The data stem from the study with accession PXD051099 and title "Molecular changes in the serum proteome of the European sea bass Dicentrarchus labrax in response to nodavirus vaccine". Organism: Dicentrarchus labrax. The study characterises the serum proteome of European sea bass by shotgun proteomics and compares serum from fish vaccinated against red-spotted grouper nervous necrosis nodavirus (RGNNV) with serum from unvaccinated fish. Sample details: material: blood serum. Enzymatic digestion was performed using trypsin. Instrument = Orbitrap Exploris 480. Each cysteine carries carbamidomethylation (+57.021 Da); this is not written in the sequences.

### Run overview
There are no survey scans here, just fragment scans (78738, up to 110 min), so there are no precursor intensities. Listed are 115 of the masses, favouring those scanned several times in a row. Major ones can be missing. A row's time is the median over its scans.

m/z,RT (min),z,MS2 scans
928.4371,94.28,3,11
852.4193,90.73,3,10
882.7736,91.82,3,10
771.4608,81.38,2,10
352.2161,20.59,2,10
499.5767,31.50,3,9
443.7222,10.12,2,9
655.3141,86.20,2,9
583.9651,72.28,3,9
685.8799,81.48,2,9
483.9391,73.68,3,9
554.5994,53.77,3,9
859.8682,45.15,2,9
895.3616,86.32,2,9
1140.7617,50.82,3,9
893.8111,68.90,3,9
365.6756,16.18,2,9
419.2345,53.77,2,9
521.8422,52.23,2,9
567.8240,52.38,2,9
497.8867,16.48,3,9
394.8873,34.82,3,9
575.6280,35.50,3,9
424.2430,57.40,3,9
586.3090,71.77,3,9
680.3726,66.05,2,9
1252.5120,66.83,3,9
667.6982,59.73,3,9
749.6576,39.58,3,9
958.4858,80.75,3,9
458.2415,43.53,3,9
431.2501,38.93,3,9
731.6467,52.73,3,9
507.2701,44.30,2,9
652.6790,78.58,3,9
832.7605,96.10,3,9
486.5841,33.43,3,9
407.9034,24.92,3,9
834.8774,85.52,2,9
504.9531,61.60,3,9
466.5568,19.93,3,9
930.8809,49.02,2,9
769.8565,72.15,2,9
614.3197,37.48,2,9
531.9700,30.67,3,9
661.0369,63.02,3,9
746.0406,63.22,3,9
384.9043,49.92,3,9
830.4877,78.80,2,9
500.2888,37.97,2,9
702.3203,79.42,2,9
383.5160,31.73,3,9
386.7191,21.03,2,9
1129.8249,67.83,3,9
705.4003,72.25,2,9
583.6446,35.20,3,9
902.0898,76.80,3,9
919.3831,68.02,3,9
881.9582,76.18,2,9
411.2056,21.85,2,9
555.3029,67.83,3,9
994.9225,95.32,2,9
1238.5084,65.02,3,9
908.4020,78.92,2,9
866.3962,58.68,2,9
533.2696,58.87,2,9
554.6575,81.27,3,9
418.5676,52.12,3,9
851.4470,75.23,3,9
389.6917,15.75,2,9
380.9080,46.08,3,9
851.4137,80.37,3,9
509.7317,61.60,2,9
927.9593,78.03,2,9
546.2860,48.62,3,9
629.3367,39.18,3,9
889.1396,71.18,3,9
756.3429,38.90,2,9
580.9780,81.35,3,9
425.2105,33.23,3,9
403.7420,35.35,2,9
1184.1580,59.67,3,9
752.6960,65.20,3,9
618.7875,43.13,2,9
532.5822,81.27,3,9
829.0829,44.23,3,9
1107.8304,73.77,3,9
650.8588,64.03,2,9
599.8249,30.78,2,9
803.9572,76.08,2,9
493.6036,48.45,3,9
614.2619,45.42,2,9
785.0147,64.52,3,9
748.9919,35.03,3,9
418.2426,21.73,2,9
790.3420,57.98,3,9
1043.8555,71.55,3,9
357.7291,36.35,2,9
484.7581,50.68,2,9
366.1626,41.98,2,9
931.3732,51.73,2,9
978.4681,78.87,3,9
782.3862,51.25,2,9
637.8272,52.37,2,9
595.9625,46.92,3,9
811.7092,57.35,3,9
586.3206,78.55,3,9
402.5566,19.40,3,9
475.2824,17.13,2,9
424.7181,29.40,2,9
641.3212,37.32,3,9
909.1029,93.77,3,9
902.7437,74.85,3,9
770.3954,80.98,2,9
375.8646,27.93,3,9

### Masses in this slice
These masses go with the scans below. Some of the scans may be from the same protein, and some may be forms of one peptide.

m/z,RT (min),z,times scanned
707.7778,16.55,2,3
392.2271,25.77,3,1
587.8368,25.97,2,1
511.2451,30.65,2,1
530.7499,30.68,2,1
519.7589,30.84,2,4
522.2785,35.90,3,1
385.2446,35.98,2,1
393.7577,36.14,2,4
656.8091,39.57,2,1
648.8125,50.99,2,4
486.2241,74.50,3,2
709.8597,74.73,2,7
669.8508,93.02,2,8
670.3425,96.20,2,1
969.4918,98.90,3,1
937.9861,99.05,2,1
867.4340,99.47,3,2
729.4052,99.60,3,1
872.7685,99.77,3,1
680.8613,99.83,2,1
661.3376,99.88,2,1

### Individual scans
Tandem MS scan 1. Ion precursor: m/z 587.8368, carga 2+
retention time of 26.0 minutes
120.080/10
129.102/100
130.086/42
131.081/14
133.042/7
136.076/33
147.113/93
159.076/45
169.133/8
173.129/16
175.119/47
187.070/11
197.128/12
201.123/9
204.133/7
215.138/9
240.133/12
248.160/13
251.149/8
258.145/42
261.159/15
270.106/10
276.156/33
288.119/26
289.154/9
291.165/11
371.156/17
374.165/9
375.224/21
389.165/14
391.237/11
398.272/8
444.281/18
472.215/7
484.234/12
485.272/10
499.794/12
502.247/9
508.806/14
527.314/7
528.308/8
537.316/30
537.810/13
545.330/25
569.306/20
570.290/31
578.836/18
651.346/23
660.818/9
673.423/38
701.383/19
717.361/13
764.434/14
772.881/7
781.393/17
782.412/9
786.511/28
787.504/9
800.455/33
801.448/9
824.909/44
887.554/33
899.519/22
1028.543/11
Best hit: TGETLKAVVEK
Assignment confidence: high, 99%
Source protein: Vitellogenin domain-containing protein (apobb.1, A0A8C4GX89)
What each peak is:
129.102,y1-H2O
130.086,y1-NH3
131.081,a2
147.113,y1
159.076,b2
187.070,internal GE
197.128,internal TL-H2O
215.138,internal TL
258.145,y2-H2O
270.106,b3-H2O
276.156,y2
288.119,b3
371.156,b4-H2O
375.224,y3
389.165,b4
444.281,y8 2+
484.234,b5-H2O
499.794,y9-H2O 2+
502.247,b5
508.806,y9 2+
527.314,y5-H2O
528.308,y5-NH3
537.316,y10 2+
545.330,y5
578.836,parent-H2O 2+
673.423,y6
701.383,b7
786.511,y7
800.455,b8
887.554,y8
899.519,b9

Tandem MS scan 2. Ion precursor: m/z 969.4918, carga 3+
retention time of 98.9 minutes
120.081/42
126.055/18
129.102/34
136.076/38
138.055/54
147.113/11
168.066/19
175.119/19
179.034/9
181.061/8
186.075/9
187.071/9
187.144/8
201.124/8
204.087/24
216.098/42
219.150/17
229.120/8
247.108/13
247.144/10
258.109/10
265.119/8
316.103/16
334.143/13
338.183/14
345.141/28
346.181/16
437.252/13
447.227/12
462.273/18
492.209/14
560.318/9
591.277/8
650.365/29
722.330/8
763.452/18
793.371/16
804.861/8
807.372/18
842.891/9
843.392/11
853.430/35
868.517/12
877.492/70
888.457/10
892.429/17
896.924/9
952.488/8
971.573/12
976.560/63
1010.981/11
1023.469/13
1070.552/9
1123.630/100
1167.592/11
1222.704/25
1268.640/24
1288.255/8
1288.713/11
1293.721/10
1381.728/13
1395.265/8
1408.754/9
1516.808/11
Best hit: SQEFVDSVKSDYLDAVFVNINVVYR
Assignment confidence: high, 99%
Source protein: Vitellogenin domain-containing protein (apobb.1, A0A8C4GX89)
What each peak is:
120.081,imm. F
136.076,imm. Y
175.119,y1
187.071,internal DA
201.124,internal LD-CO
216.098,b2
219.150,internal FV-CO
229.120,internal LD
247.144,internal FV
258.109,internal QE
338.183,y2
345.141,b3
437.252,y3
492.209,b4
591.277,b5
650.365,y5
763.452,y6
807.372,b14 2+
842.891,b15 2+
843.392,b15 2+ isotope
877.492,y7
892.429,b16 2+
976.560,y8
1123.630,y9
1222.704,y10
1408.754,y12

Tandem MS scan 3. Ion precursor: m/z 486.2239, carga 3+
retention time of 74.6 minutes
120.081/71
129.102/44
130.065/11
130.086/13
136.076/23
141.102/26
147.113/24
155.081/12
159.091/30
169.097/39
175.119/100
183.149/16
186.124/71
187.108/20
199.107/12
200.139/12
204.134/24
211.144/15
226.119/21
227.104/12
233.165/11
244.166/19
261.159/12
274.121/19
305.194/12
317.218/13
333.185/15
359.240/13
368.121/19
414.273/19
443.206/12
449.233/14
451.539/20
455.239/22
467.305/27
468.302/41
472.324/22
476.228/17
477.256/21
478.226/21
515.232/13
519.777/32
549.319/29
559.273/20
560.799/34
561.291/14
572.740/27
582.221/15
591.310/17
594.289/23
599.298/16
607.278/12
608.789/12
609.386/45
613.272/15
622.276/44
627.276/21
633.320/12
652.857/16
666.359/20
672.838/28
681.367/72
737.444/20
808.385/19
Best hit: NVVDEISALSSER + a calcium ion in place of two protons (+37.947 Da) (site open)
Assignment confidence: fairly high, 90%
Source protein: Vitellogenin domain-containing protein (apobb.1, A0A8C4GX89)
What each peak is:
175.119,y1
186.124,a2
478.226,y4
515.232,y9 2+
572.740,y10 2+
591.310,y5
613.272,y11-H2O 2+
622.276,y11 2+

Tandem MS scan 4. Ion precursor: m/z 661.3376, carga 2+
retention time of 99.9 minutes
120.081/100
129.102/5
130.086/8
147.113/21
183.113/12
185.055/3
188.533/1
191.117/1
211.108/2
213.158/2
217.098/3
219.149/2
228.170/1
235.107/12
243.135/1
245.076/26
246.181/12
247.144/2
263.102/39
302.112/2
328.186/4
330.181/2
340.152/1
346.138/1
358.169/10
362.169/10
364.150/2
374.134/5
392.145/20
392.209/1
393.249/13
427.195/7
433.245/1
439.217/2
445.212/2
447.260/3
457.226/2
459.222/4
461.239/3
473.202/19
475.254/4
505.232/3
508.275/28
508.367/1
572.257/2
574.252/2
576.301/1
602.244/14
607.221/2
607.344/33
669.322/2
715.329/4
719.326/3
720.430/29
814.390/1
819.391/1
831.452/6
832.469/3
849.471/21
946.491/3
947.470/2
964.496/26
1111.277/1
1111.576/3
Best hit: [-17.0265]-QVFDELVDFVK
Assignment confidence: high, 99%
Source protein: Vitellogenin domain-containing protein (apobb.1, A0A8C4GX89)
What each peak is:
120.081,imm. F
129.102,y1-H2O
130.086,y1-NH3
147.113,y1
183.113,a2
211.108,b2
213.158,internal LV
219.149,internal VF-CO
228.170,y2-H2O
235.107,internal FD-CO
243.135,internal EL
245.076,internal DE
246.181,y2
247.144,internal VF
263.102,internal FD
328.186,internal LVD
330.181,a3
362.169,internal VFD
374.134,internal FDE-H2O
392.145,internal FDE
393.249,y3
457.226,internal DELV
461.239,internal VDFV
473.202,b4
475.254,internal LVDF
505.232,internal FDEL
508.275,y4
574.252,a5
602.244,b5
607.344,y5
715.329,b6
720.430,y6
814.390,b7
831.452,y7-H2O
849.471,y7
946.491,y8-H2O
947.470,y8-NH3
964.496,y8
1111.576,y9

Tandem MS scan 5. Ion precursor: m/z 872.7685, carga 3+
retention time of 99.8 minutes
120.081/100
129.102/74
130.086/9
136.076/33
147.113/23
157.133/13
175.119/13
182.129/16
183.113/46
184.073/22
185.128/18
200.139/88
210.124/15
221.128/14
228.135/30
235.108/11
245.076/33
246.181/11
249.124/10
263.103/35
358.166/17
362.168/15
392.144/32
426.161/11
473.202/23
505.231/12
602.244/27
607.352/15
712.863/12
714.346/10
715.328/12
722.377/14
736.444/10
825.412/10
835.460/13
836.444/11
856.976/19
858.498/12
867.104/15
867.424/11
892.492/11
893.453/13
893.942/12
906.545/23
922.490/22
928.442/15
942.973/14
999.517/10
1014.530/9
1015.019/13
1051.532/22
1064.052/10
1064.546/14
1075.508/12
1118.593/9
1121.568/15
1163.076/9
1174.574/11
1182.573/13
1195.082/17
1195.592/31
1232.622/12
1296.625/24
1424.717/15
Best hit: QVFDELVDFVKNMESLDTM[+15.9949]LVK
Assignment confidence: high, 99%
Source protein: Vitellogenin domain-containing protein (apobb.1, A0A8C4GX89)
What each peak is:
120.081,imm. F
129.102,y1-H2O
130.086,y1-NH3
147.113,y1
200.139,a2
210.124,b2-H2O
228.135,b2
235.108,internal FD-CO
245.076,internal DE
246.181,y2
263.103,internal FD
392.144,internal FDE
473.202,b4-NH3
505.231,internal FDEL
602.244,b5-NH3
607.352,y5
712.863,y12 2+
714.346,b6-H2O
715.328,b6-NH3
722.377,y6
835.460,y7
858.498,y8-CH4SO
867.104,parent-NH3 3+
893.453,y15 2+
922.490,y8
928.442,b8-H2O
942.973,y16 2+
999.517,y17 2+
1051.532,y9
1064.052,y18 2+
1064.546,y18 2+ isotope
1075.508,b9-H2O
1121.568,y19 2+
1174.574,b10-H2O
1182.573,y10
1195.082,y20 2+
1195.592,y20 2+ isotope
1232.622,y11-CH4SO
1296.625,y11
1424.717,y12

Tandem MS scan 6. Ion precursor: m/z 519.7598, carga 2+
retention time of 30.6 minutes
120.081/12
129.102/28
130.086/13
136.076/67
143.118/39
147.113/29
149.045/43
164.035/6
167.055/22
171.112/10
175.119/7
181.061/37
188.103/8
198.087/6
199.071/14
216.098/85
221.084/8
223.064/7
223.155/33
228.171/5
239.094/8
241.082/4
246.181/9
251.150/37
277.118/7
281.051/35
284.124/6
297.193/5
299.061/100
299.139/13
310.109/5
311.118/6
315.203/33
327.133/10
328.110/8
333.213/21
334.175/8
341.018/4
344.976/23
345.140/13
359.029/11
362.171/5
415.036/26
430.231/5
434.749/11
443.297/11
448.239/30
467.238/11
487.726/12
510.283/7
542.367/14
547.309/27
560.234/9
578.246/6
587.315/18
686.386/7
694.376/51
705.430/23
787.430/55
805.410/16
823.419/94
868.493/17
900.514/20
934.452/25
Best hit: SQEFVDSVK
Assignment confidence: high, 99%
Source protein: Vitellogenin domain-containing protein (apobb.1, A0A8C4GX89)
What each peak is:
120.081,imm. F
129.102,y1-H2O
130.086,y1-NH3
147.113,y1
188.103,a2
198.087,b2-H2O
199.071,b2-NH3
216.098,b2
228.171,y2-H2O
246.181,y2
315.203,y3-H2O
327.133,b3-H2O
328.110,b3-NH3
333.213,y3
345.140,b3
362.171,internal FVD
430.231,y4-H2O
448.239,y4
467.238,y8-H2O 2+
547.309,y5
694.376,y6
805.410,y7-H2O
823.419,y7
934.452,y8-NH3
Further peaks fit a co-eluting peptide: HLTVPVSER, charge 2, m/z 519.29; its peaks: y1 175.119, b2 251.150, y5 587.315, y6 686.386, y7 787.430, y8 900.514

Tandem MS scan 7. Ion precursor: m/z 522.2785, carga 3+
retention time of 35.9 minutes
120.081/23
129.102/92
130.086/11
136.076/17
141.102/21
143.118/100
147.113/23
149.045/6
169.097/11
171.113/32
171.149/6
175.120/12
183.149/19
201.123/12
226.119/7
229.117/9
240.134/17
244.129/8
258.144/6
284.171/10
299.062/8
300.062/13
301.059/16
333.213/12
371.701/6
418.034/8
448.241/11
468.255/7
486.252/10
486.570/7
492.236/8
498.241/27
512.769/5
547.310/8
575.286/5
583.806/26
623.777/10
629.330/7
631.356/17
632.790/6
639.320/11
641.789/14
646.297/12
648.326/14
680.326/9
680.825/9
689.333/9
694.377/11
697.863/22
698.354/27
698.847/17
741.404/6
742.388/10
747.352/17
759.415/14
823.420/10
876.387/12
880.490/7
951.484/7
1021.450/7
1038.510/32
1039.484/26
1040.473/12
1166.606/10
Relative to scan 6, this peptide measures about 526.31 Da heavier. The peaks in common include scan 6's y1, y3, y4, y5, y6 and y7.
Best hit: AVVEKSQEFVDSVK
Assignment confidence: high, 99%
Source protein: Vitellogenin domain-containing protein (apobb.1, A0A8C4GX89)
What each peak is:
120.081,imm. F
129.102,y1-H2O
130.086,y1-NH3
143.118,a2
147.113,y1
171.113,b2
333.213,y3
448.241,y4
547.310,y5
583.806,y10 2+
639.320,y11-H2O 2+
648.326,y11 2+
694.377,y6
697.863,y12 2+
823.420,y7
951.484,y8
1038.510,y9
1166.606,y10

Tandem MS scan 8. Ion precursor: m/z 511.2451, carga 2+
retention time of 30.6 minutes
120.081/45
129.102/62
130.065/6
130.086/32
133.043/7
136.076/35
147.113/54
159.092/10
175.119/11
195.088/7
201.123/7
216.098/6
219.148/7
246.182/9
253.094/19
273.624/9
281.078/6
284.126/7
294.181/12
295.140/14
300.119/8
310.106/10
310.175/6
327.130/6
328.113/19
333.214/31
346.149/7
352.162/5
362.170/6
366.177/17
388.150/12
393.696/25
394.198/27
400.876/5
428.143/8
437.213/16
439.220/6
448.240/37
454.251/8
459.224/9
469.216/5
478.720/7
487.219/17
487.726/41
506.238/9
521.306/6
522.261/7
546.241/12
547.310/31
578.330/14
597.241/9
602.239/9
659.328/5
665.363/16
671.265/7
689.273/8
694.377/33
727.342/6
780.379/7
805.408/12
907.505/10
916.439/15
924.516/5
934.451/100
Against scan 6, the neutral mass is about 17.03 Da lighter. Recurring here: scan 6's y1, y2, y3, y4, y5 and y6. Shifted by that mass: scan 6's b3 to 328.113.
Best hit: SQ[-17.0265]EFVDSVK
Assignment confidence: medium, 70%
Source protein: Vitellogenin domain-containing protein (apobb.1, A0A8C4GX89), if the peptide is right
What each peak is:
120.081,imm. F
129.102,y1-H2O
130.086,y1-NH3
147.113,y1
246.182,y2
300.119,a3
310.106,b3-H2O
328.113,b3
333.214,y3
362.170,internal FVD
388.150,internal Q[-17.0265]EF
448.240,y4
487.219,internal Q[-17.0265]EFV
547.310,y5
671.265,b6-H2O
689.273,b6
694.377,y6
805.408,y7-H2O
916.439,y8-H2O
934.451,y8

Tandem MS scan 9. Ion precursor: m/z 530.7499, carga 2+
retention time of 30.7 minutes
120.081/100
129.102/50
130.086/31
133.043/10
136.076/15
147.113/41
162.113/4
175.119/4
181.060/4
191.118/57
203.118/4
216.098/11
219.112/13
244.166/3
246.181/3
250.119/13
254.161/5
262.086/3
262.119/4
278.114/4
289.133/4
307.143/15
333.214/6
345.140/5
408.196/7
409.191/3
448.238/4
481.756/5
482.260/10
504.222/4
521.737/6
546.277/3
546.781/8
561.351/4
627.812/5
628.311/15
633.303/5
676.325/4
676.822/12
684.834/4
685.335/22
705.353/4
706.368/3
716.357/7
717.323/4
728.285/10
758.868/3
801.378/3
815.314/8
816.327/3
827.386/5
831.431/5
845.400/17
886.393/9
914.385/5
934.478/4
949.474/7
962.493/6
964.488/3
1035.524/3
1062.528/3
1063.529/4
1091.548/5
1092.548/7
Against scan 6, the neutral mass is about 21.98 Da heavier. The peaks in common include scan 6's b2, b3, y1, y2 and y3. Moved by the same mass: scan 6's y6 to 716.357, y7 to 845.400.
Best hit: SQEFVDSVK, carrying a sodium ion in place of a proton (+21.982 Da) at an undetermined site
Assignment confidence: fairly high, 90%
Source protein: Vitellogenin domain-containing protein (apobb.1, A0A8C4GX89)
What each peak is:
120.081,imm. F
129.102,y1-H2O
130.086,y1-NH3
147.113,y1
216.098,b2
246.181,y2
333.214,y3
345.140,b3
716.357,y6
728.285,b6
815.314,b7
827.386,y7-H2O
845.400,y7
886.393,a8
914.385,b8

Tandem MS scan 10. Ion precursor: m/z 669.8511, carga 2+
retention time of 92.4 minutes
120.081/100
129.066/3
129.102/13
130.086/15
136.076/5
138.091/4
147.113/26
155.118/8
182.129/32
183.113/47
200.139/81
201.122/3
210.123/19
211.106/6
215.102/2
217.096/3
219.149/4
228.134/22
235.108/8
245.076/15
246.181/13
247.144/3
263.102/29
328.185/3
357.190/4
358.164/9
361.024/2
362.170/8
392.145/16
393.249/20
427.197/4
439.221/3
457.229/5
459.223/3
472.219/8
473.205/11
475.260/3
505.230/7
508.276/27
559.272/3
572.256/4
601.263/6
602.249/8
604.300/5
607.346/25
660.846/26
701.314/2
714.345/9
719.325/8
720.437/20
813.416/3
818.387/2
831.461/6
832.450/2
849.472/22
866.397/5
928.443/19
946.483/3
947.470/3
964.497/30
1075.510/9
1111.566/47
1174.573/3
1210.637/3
Against scan 4, the neutral mass is about 17.03 Da heavier. The peaks in common include scan 4's y1, y2, y3, y4, y5, y7, y8 and y9. Moved by the same mass: that scan's b2 to 228.134.
Best hit: QVFDELVDFVK
Assignment confidence: high, 99%
Source protein: Vitellogenin domain-containing protein (apobb.1, A0A8C4GX89)
What each peak is:
120.081,imm. F
129.102,y1-H2O
130.086,y1-NH3
147.113,y1
200.139,a2
210.123,b2-H2O
211.106,b2-NH3
215.102,internal VD
219.149,internal VF-CO
228.134,b2
235.108,internal FD-CO
245.076,internal DE
246.181,y2
247.144,internal VF
263.102,internal FD
328.185,internal LVD
357.190,b3-H2O
362.170,internal VFD
392.145,internal FDE
393.249,y3
457.229,internal DELV
472.219,b4-H2O
473.205,b4-NH3
505.230,internal FDEL
508.276,y4
601.263,b5-H2O
602.249,b5-NH3
607.346,y5
660.846,parent-H2O 2+
714.345,b6-H2O
813.416,b7-H2O
831.461,y7-H2O
832.450,y7-NH3
849.472,y7
928.443,b8-H2O
946.483,y8-H2O
947.470,y8-NH3
964.497,y8
1075.510,b9-H2O
1111.566,y9
1174.573,b10-H2O
1210.637,y10

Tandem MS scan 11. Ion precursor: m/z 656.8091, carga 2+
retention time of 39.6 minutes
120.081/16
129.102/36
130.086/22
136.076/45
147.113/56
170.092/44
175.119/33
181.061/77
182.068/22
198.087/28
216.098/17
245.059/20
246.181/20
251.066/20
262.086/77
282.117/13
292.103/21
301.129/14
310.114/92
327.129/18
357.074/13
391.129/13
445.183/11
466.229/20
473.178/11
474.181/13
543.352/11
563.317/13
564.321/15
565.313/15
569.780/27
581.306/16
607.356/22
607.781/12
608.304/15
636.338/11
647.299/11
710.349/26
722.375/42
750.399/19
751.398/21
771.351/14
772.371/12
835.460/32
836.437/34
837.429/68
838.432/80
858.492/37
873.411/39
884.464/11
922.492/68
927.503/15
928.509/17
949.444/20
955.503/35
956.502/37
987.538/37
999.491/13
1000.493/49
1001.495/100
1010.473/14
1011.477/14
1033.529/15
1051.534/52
Relative to scan 5, the neutral mass is about 1303.68 Da lighter. Recurring here: scan 5's y1, y2, y6, y7, y8 and y9.
Best hit: NM[+15.9949]ESLDTM[+15.9949]LVK
Assignment confidence: high, 99%
Source protein: Vitellogenin domain-containing protein (apobb.1, A0A8C4GX89)
What each peak is:
129.102,y1-H2O
130.086,y1-NH3
147.113,y1
198.087,b2-CH4SO
245.059,b2-NH3
246.181,y2
262.086,b2
327.129,b3-CH4SO
391.129,b3
543.352,y5-CH4SO
722.375,y6
835.460,y7
858.492,y8-CH4SO
922.492,y8
987.538,y9-CH4SO
1033.529,y9-H2O
1051.534,y9
Further peaks fit a co-eluting peptide: RPPEQYIAHYEVSYGR, charge 3, m/z 655.66; its peaks: y1 175.119, y5 581.306, y6 710.349, y7 873.411, b7 884.464, b8 955.503, y8 1010.473

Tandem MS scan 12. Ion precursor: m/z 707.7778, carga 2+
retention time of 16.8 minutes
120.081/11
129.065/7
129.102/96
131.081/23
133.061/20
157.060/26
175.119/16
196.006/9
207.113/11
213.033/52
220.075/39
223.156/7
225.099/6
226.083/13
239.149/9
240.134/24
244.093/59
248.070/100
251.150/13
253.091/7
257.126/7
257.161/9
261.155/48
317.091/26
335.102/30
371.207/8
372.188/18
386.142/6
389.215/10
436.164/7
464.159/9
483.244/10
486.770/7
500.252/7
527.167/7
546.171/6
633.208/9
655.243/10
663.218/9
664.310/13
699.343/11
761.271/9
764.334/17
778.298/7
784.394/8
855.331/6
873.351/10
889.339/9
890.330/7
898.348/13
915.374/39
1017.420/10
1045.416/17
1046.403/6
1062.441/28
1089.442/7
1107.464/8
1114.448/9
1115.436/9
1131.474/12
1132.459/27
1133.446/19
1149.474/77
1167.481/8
Best hit: no peptide assigned

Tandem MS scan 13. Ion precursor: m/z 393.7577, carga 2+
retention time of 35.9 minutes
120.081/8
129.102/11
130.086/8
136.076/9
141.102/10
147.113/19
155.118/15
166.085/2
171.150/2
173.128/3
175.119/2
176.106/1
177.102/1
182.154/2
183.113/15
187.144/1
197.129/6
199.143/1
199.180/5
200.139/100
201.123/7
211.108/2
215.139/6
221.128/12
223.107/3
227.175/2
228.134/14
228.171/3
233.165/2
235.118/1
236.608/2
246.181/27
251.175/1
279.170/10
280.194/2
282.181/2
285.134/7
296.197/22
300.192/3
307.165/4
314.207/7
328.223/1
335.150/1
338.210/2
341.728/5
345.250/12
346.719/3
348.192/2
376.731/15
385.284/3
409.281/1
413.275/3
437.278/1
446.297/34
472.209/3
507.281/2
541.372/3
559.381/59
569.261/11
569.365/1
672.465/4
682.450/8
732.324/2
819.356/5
Best hit: NIITVVK
Assignment confidence: high, 99%
Source protein: Vitellogenin domain-containing protein (apobb.1, A0A8C4GX89)
What each peak is:
129.102,y1-H2O
130.086,y1-NH3
147.113,y1
171.150,internal VV-CO
173.128,internal TV-CO
183.113,internal TV-H2O
199.143,internal VV
199.180,internal II-CO
200.139,a2
201.123,internal TV
211.108,b2-NH3
215.139,y4-NH3 2+
227.175,internal II
228.134,b2
228.171,y2-H2O
246.181,y2
280.194,y5 2+
282.181,internal TVV-H2O
296.197,internal ITV-H2O
300.192,internal TVV
314.207,internal ITV
328.223,y3-NH3
345.250,y3
413.275,internal ITVV
446.297,y4
541.372,y5-H2O
559.381,y5
672.465,y6
Further peaks fit a co-eluting peptide: TFLSYPHCR, charge 3, m/z 394.19; its peaks: y1 175.119, y2 335.150, y3 472.209, y4 569.261, y5 732.324, y6 819.356

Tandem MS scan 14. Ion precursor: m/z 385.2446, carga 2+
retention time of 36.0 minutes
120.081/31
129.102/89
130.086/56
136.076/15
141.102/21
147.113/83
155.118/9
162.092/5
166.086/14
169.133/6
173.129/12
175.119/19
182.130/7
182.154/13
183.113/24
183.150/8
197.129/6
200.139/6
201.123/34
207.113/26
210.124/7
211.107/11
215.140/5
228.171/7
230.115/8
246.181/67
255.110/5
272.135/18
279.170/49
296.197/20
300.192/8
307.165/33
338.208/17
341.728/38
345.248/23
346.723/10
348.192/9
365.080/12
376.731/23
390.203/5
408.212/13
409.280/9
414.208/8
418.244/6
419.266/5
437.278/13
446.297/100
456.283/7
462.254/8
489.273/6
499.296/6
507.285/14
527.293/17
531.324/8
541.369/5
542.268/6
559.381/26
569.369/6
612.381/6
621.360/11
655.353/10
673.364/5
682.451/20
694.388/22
Against scan 13, this peptide measures about 17.03 Da lighter. The peaks in common include scan 13's y1, y2, y3, y4 and y5. Shifted by that mass: scan 13's b2 to 211.107.
Best hit: N[-17.0265]IITVVK
Assignment confidence: medium, 75%
Source protein: Vitellogenin domain-containing protein (apobb.1, A0A8C4GX89), if the peptide is right
What each peak is:
129.102,y1-H2O
130.086,y1-NH3
147.113,y1
173.129,internal TV-CO
183.113,a2
201.123,internal TV
211.107,b2
215.140,y4-NH3 2+
228.171,y2-H2O
246.181,y2
296.197,a3
300.192,internal TVV
307.165,b3-NH3
345.248,y3
376.731,parent-NH3 2+
408.212,b4-NH3
446.297,y4
507.285,b5-NH3
541.369,y5-H2O
559.381,y5

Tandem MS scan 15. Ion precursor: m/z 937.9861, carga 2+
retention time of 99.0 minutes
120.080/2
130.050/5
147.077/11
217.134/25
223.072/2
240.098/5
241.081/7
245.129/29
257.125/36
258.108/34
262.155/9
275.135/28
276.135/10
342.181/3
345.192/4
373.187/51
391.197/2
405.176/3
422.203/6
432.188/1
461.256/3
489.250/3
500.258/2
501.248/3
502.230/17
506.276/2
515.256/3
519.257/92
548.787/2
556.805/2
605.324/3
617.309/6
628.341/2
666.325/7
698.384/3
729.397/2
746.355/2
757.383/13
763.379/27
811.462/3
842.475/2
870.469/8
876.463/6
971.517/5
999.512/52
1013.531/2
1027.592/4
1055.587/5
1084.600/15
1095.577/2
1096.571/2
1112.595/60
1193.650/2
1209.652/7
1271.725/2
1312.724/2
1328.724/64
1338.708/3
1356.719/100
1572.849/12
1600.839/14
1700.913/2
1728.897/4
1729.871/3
Best hit: VSDGRLEIELPFPFQQ
Assignment confidence: high, 99%
Source protein: Vitellogenin domain-containing protein (apobb.1, A0A8C4GX89)
What each peak is:
120.080,imm. F
130.050,y1-NH3
147.077,y1
217.134,internal PF-CO
245.129,internal PF
257.125,y2-H2O
258.108,y2-NH3
275.135,y2
276.135,internal FQ
342.181,internal PFP
373.187,internal PFQ
405.176,y3-NH3
422.203,y3
489.250,internal PFPF
500.258,b9 2+
501.248,y4-H2O
502.230,y4-NH3
515.256,b5
519.257,y4
556.805,b10 2+
605.324,b11 2+
617.309,internal PFPFQ
628.341,b6
666.325,y5
746.355,y6-NH3
757.383,b7
763.379,y6
842.475,a8
870.469,b8
876.463,y7
971.517,a9
999.512,b9
1084.600,a10
1095.577,b10-NH3
1112.595,b10
1209.652,b11
1328.724,a12
1338.708,b12-H2O
1356.719,b12
1572.849,a14
1600.839,b14
1700.913,a15
1728.897,b15

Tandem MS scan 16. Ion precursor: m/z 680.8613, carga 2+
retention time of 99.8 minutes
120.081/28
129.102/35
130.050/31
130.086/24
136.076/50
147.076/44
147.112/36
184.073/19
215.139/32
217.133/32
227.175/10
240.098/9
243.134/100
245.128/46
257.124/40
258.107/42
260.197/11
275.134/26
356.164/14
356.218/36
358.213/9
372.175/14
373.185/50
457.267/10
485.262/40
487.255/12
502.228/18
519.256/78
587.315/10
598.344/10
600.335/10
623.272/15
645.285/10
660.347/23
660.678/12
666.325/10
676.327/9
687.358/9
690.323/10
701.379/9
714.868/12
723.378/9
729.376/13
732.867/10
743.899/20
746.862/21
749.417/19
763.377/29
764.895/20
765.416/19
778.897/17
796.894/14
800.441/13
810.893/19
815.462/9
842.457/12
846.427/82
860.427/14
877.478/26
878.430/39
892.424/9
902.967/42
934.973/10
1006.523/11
Compared with scan 15, this peptide measures about 514.25 Da lighter. Shared peaks include scan 15's y1, y2, y4, y5 and y6. Moved by the same mass: scan 15's b7 to 243.134 (b2 here), b8 to 356.218 (b3 here), b9 to 485.262 (b4 here), b10 to 598.344 (b5 here), b12 to 842.457 (b7 here).
Best hit: LEIELPFPFQQ
Assignment confidence: high, 99%
Source protein: Vitellogenin domain-containing protein (apobb.1, A0A8C4GX89)
What each peak is:
120.081,imm. F
130.050,y1-NH3
147.076,y1
215.139,a2
243.134,b2
257.124,y2-H2O
258.107,y2-NH3
275.134,y2
356.218,b3
358.213,internal LPF
372.175,internal EIE
373.185,internal PFQ
457.267,a4
485.262,b4
487.255,internal ELPF
502.228,y4-NH3
519.256,y4
598.344,b5
666.325,y5
763.377,y6
842.457,b7

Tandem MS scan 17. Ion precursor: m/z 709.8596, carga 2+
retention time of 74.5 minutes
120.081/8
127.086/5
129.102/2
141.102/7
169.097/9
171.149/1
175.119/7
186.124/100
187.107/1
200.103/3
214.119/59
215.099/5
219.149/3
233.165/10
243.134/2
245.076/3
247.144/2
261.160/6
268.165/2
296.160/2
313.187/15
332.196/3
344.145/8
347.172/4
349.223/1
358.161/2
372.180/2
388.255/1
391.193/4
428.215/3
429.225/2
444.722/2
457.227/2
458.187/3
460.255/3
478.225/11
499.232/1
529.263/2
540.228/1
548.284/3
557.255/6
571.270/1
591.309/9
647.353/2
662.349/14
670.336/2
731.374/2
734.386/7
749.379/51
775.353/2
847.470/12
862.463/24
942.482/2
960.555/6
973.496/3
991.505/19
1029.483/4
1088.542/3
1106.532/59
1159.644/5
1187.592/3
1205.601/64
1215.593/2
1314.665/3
Relative to scan 3, this peptide measures about 37.95 Da lighter. The peaks in common include that scan's y1, y4 and y5.
Best hit: NVVDEISALSSER
Assignment confidence: high, 99%
Source protein: Vitellogenin domain-containing protein (apobb.1, A0A8C4GX89)
What each peak is:
175.119,y1
186.124,a2
214.119,b2
243.134,internal EI
245.076,internal DE
296.160,b3-NH3
313.187,b3
344.145,internal VDE
358.161,internal DEI
391.193,y3
428.215,b4
457.227,internal VDEI
478.225,y4
529.263,a5
540.228,b5-NH3
557.255,b5
591.309,y5
662.349,y6
670.336,b6
731.374,y7-H2O
749.379,y7
862.463,y8
973.496,y9-H2O
991.505,y9
1106.532,y10
1187.592,y11-H2O
1205.601,y11
Further peaks fit a co-eluting peptide: IFAQIISVCVAAK, charge 2, m/z 710.40; its peaks: b2 261.160, b3 332.196, y4 388.255, b4 460.255, y5 548.284, y6 647.353, y7 734.386, y8 847.470, y9 960.555, y11 1159.644

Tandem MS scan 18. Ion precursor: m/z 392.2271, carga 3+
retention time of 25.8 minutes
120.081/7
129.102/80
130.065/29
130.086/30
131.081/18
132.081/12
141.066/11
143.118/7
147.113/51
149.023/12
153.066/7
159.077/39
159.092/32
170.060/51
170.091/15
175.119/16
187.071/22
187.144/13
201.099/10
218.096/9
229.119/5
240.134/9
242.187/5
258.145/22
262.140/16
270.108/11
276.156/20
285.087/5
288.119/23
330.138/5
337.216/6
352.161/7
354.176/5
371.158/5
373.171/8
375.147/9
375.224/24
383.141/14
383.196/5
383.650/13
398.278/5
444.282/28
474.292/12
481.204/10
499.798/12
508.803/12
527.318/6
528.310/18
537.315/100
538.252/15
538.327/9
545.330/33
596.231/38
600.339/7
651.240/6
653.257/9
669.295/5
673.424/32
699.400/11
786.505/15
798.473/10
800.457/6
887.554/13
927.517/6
The same neutral mass as scan 1, in a different charge state and at about the same time. Shared peaks include scan 1's y3, y5, y6, y7, y8, y8 2+, y9 2+ and y10 2+.
Best hit: TGETLKAVVEK
Assignment confidence: high, 99%
Source protein: Vitellogenin domain-containing protein (apobb.1, A0A8C4GX89)
What each peak is:
129.102,y1-H2O
130.086,y1-NH3
131.081,a2
141.066,b2-H2O
147.113,y1
159.077,b2
187.071,internal GE
229.119,internal VE
242.187,internal LK
258.145,y2-H2O
270.108,b3-H2O
276.156,y2
288.119,b3
337.216,y6 2+
371.158,b4-H2O
375.224,y3
398.278,internal KAVV
444.282,y8 2+
474.292,y4
499.798,y9-H2O 2+
508.803,y9 2+
527.318,y5-H2O
537.315,y10 2+
545.330,y5
673.424,y6
786.505,y7
800.457,b8
887.554,y8

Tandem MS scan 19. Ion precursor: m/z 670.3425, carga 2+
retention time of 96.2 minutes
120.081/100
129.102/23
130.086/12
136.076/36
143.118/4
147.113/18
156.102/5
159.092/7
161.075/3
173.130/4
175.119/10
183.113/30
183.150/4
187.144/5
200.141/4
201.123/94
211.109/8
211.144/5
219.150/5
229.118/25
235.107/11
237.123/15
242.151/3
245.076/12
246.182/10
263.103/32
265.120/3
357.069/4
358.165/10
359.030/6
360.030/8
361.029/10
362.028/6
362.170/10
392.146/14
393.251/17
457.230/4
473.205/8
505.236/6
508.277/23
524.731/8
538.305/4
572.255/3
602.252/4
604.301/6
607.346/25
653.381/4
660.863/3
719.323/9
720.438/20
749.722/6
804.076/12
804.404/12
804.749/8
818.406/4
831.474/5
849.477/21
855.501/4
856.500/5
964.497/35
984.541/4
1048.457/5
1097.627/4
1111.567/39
Compared with scan 10, this peptide measures about 0.98 Da heavier. Recurring here: that scan's y1, y2, y3, y4, y5, y7, y8 and y9. Moved by the same mass: scan 10's b2 to 229.118.
Best hit: Q[+0.9840]VFDELVDFVK
Assignment confidence: high, 99%
Source protein: Vitellogenin domain-containing protein (apobb.1, A0A8C4GX89)
What each peak is:
120.081,imm. F
129.102,y1-H2O
130.086,y1-NH3
147.113,y1
201.123,a2
211.109,b2-H2O
229.118,b2
235.107,internal FD-CO
245.076,internal DE
246.182,y2
263.103,internal FD
362.170,internal VFD
392.146,internal FDE
393.251,y3
457.230,internal DELV
473.205,b4-H2O
508.277,y4
602.252,b5-H2O
607.346,y5
849.477,y7
964.497,y8
1111.567,y9

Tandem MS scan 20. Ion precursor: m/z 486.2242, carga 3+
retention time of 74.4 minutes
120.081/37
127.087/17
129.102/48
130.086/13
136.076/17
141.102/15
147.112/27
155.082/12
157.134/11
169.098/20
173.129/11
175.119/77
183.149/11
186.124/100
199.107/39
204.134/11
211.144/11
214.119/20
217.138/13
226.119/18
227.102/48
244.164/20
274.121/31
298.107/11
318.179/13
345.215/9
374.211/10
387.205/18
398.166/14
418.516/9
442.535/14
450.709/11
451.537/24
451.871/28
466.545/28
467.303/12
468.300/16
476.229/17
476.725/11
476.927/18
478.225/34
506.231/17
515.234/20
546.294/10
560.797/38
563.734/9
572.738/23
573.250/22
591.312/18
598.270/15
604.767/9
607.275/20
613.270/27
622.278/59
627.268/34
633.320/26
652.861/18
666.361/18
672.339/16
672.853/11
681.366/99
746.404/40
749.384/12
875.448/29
The same precursor as scan 3 and at about the same time. The peaks in common include that scan's y1, y4, y5, y9 2+, y10 2+ and y11 2+.
Best hit: NVVDEISALSSER plus a calcium ion in place of two protons (+37.947 Da), site not determined
Assignment confidence: fairly high, 90%
Source protein: Vitellogenin domain-containing protein (apobb.1, A0A8C4GX89)
What each peak is:
175.119,y1
186.124,a2
214.119,b2
478.225,y4
506.231,y9-H2O 2+
515.234,y9 2+
563.734,y10-H2O 2+
572.738,y10 2+
591.312,y5
613.270,y11-H2O 2+
622.278,y11 2+
749.384,y7

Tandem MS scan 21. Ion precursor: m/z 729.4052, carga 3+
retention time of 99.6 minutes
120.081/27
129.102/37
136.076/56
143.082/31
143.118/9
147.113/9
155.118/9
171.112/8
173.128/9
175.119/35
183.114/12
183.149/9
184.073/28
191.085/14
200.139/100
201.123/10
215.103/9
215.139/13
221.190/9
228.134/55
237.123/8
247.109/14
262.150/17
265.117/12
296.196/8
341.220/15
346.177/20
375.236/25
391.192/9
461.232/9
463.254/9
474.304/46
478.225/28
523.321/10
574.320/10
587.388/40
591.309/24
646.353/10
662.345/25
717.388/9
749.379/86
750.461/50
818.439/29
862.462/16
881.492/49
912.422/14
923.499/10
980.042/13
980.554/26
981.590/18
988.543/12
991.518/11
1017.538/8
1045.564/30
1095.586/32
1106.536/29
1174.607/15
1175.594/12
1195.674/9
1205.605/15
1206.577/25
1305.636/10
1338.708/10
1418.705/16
Relative to scan 17, this peptide measures about 767.49 Da heavier. Recurring here: scan 17's y4, y5, y6, y7, y8, y9, y10 and y11.
Best hit: NIITVVKNVVDEISALSSER
Assignment confidence: high, 99%
Source protein: Vitellogenin domain-containing protein (apobb.1, A0A8C4GX89)
What each peak is:
175.119,y1
200.139,a2
228.134,b2
341.220,b3
391.192,y3
478.225,y4
523.321,b5-H2O
591.309,y5
662.345,y6
749.379,y7
862.462,y8
923.499,y17 2+
980.042,y18 2+
991.518,y9
1106.536,y10
1205.605,y11
1418.705,y13

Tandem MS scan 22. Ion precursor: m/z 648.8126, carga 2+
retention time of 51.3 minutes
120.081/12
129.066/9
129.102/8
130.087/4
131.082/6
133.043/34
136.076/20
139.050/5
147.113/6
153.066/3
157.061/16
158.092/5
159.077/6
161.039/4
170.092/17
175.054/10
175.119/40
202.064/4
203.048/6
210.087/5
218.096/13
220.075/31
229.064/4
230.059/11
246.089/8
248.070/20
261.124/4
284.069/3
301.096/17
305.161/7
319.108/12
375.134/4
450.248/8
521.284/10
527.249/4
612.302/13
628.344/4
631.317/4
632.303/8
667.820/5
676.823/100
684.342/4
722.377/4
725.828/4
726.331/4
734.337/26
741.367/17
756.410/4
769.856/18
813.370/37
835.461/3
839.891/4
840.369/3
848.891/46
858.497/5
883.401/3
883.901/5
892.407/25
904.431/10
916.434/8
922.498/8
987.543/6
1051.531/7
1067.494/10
Relative to scan 11, the neutral mass is about 15.99 Da lighter. Recurring here: that scan's y1, y6, y7, y8 and y9. Moved by the same mass: that scan's b2 to 246.089, b3 to 375.134.
Best hit: NMESLDTM[+15.9949]LVK
Assignment confidence: fairly high, 90%
Source protein: Vitellogenin domain-containing protein (apobb.1, A0A8C4GX89)
What each peak is:
129.102,y1-H2O
130.087,y1-NH3
147.113,y1
218.096,a2
229.064,b2-NH3
246.089,b2
375.134,b3
722.377,y6
835.461,y7
858.497,y8-CH4SO
922.498,y8
987.543,y9-CH4SO
1051.531,y9
Further peaks fit a co-eluting peptide: CSASADERYYGYAGAFR, charge 3, m/z 648.62; its peaks: y1 175.119, b2 248.070, b3 319.108, y4 450.248, y5 521.284, y7 741.367, y8 904.431, y9 1067.494

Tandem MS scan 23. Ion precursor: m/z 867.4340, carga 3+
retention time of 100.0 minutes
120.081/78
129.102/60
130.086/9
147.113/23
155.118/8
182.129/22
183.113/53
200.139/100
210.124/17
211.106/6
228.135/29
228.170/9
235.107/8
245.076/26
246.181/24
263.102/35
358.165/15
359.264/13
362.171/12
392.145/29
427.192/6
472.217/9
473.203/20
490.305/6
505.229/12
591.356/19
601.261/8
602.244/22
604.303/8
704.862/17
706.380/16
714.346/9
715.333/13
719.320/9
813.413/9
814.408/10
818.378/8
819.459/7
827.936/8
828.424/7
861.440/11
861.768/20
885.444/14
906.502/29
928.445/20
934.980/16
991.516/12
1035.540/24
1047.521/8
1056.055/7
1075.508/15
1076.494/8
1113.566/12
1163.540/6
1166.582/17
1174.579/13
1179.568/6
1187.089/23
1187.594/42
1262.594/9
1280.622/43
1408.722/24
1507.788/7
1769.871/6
Compared with scan 5, this peptide measures about 16.00 Da lighter. The peaks in common include scan 5's b2, y1 and y2. Shifted by that mass: that scan's y5 to 591.356, y6 to 706.380, y7 to 819.459, y8 to 906.502, y9 to 1035.540.
Best hit: QVFDELVDFVKNMESLDTMLVK
Assignment confidence: high, 99%
Source protein: Vitellogenin domain-containing protein (apobb.1, A0A8C4GX89)
What each peak is:
120.081,imm. F
129.102,y1-H2O
130.086,y1-NH3
147.113,y1
200.139,a2
210.124,b2-H2O
211.106,b2-NH3
228.135,b2
228.170,y2-H2O
235.107,internal FD-CO
245.076,internal DE
246.181,y2
263.102,internal FD
359.264,y3
362.171,internal VFD
392.145,internal FDE
472.217,b4-H2O
473.203,b4-NH3
490.305,y4
505.229,internal FDEL
591.356,y5
601.261,b5-H2O
602.244,b5-NH3
704.862,y12 2+
706.380,y6
714.346,b6-H2O
715.333,b6-NH3
813.413,b7-H2O
819.459,y7
827.936,y14 2+
861.440,parent-H2O 3+
861.768,parent-NH3 3+
885.444,y15 2+
906.502,y8
928.445,b8-H2O
934.980,y16 2+
991.516,y17 2+
1035.540,y9
1047.521,y18-NH3 2+
1075.508,b9-H2O
1076.494,b9-NH3
1113.566,y19 2+
1166.582,y10
1174.579,b10-H2O
1187.089,y20 2+
1187.594,y20 2+ isotope
1280.622,y11
1408.722,y12
1507.788,y13
1769.871,y15

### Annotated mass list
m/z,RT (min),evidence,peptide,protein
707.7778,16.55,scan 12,no label,-
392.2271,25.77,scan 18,TGETLKAVVEK,apobb.1
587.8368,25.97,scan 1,TGETLKAVVEK,apobb.1
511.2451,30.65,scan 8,SQ[-17.0265]EFVDSVK (uncertain),"apobb.1, if the peptide is right"
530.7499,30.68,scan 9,SQEFVDSVK + a sodium ion in place of a proton (+21.982 Da) (site open),apobb.1
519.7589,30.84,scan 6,SQEFVDSVK,apobb.1
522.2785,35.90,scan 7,AVVEKSQEFVDSVK,apobb.1
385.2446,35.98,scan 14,N[-17.0265]IITVVK (uncertain),"apobb.1, if the peptide is right"
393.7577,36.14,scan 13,NIITVVK,apobb.1
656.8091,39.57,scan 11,NM[+15.9949]ESLDTM[+15.9949]LVK,apobb.1
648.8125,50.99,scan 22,NMESLDTM[+15.9949]LVK,apobb.1
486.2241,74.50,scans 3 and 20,"NVVDEISALSSER plus a calcium ion in place of two protons (+37.947 Da), site not determined",apobb.1
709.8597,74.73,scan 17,NVVDEISALSSER,apobb.1
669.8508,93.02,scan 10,QVFDELVDFVK,apobb.1
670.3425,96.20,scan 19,Q[+0.9840]VFDELVDFVK,apobb.1
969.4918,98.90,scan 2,SQEFVDSVKSDYLDAVFVNINVVYR,apobb.1
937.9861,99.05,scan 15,VSDGRLEIELPFPFQQ,apobb.1
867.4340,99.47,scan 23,QVFDELVDFVKNMESLDTMLVK,apobb.1
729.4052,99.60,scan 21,NIITVVKNVVDEISALSSER,apobb.1
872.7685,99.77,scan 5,QVFDELVDFVKNMESLDTM[+15.9949]LVK,apobb.1
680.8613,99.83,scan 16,LEIELPFPFQQ,apobb.1
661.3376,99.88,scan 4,[-17.0265]-QVFDELVDFVK,apobb.1

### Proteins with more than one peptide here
- Scans 1, 2, 3, 4, 5, 6, 7, 9, 10, 11, 13, 15, 16, 17, 18, 19, 20, 21, 22 and 23: 12 peptides of Vitellogenin domain-containing protein (apobb.1, A0A8C4GX89). These scans cover residues 3675-3752 and 3792-3807 of its 3807 residues. Scans 8 and 14 may belong here too.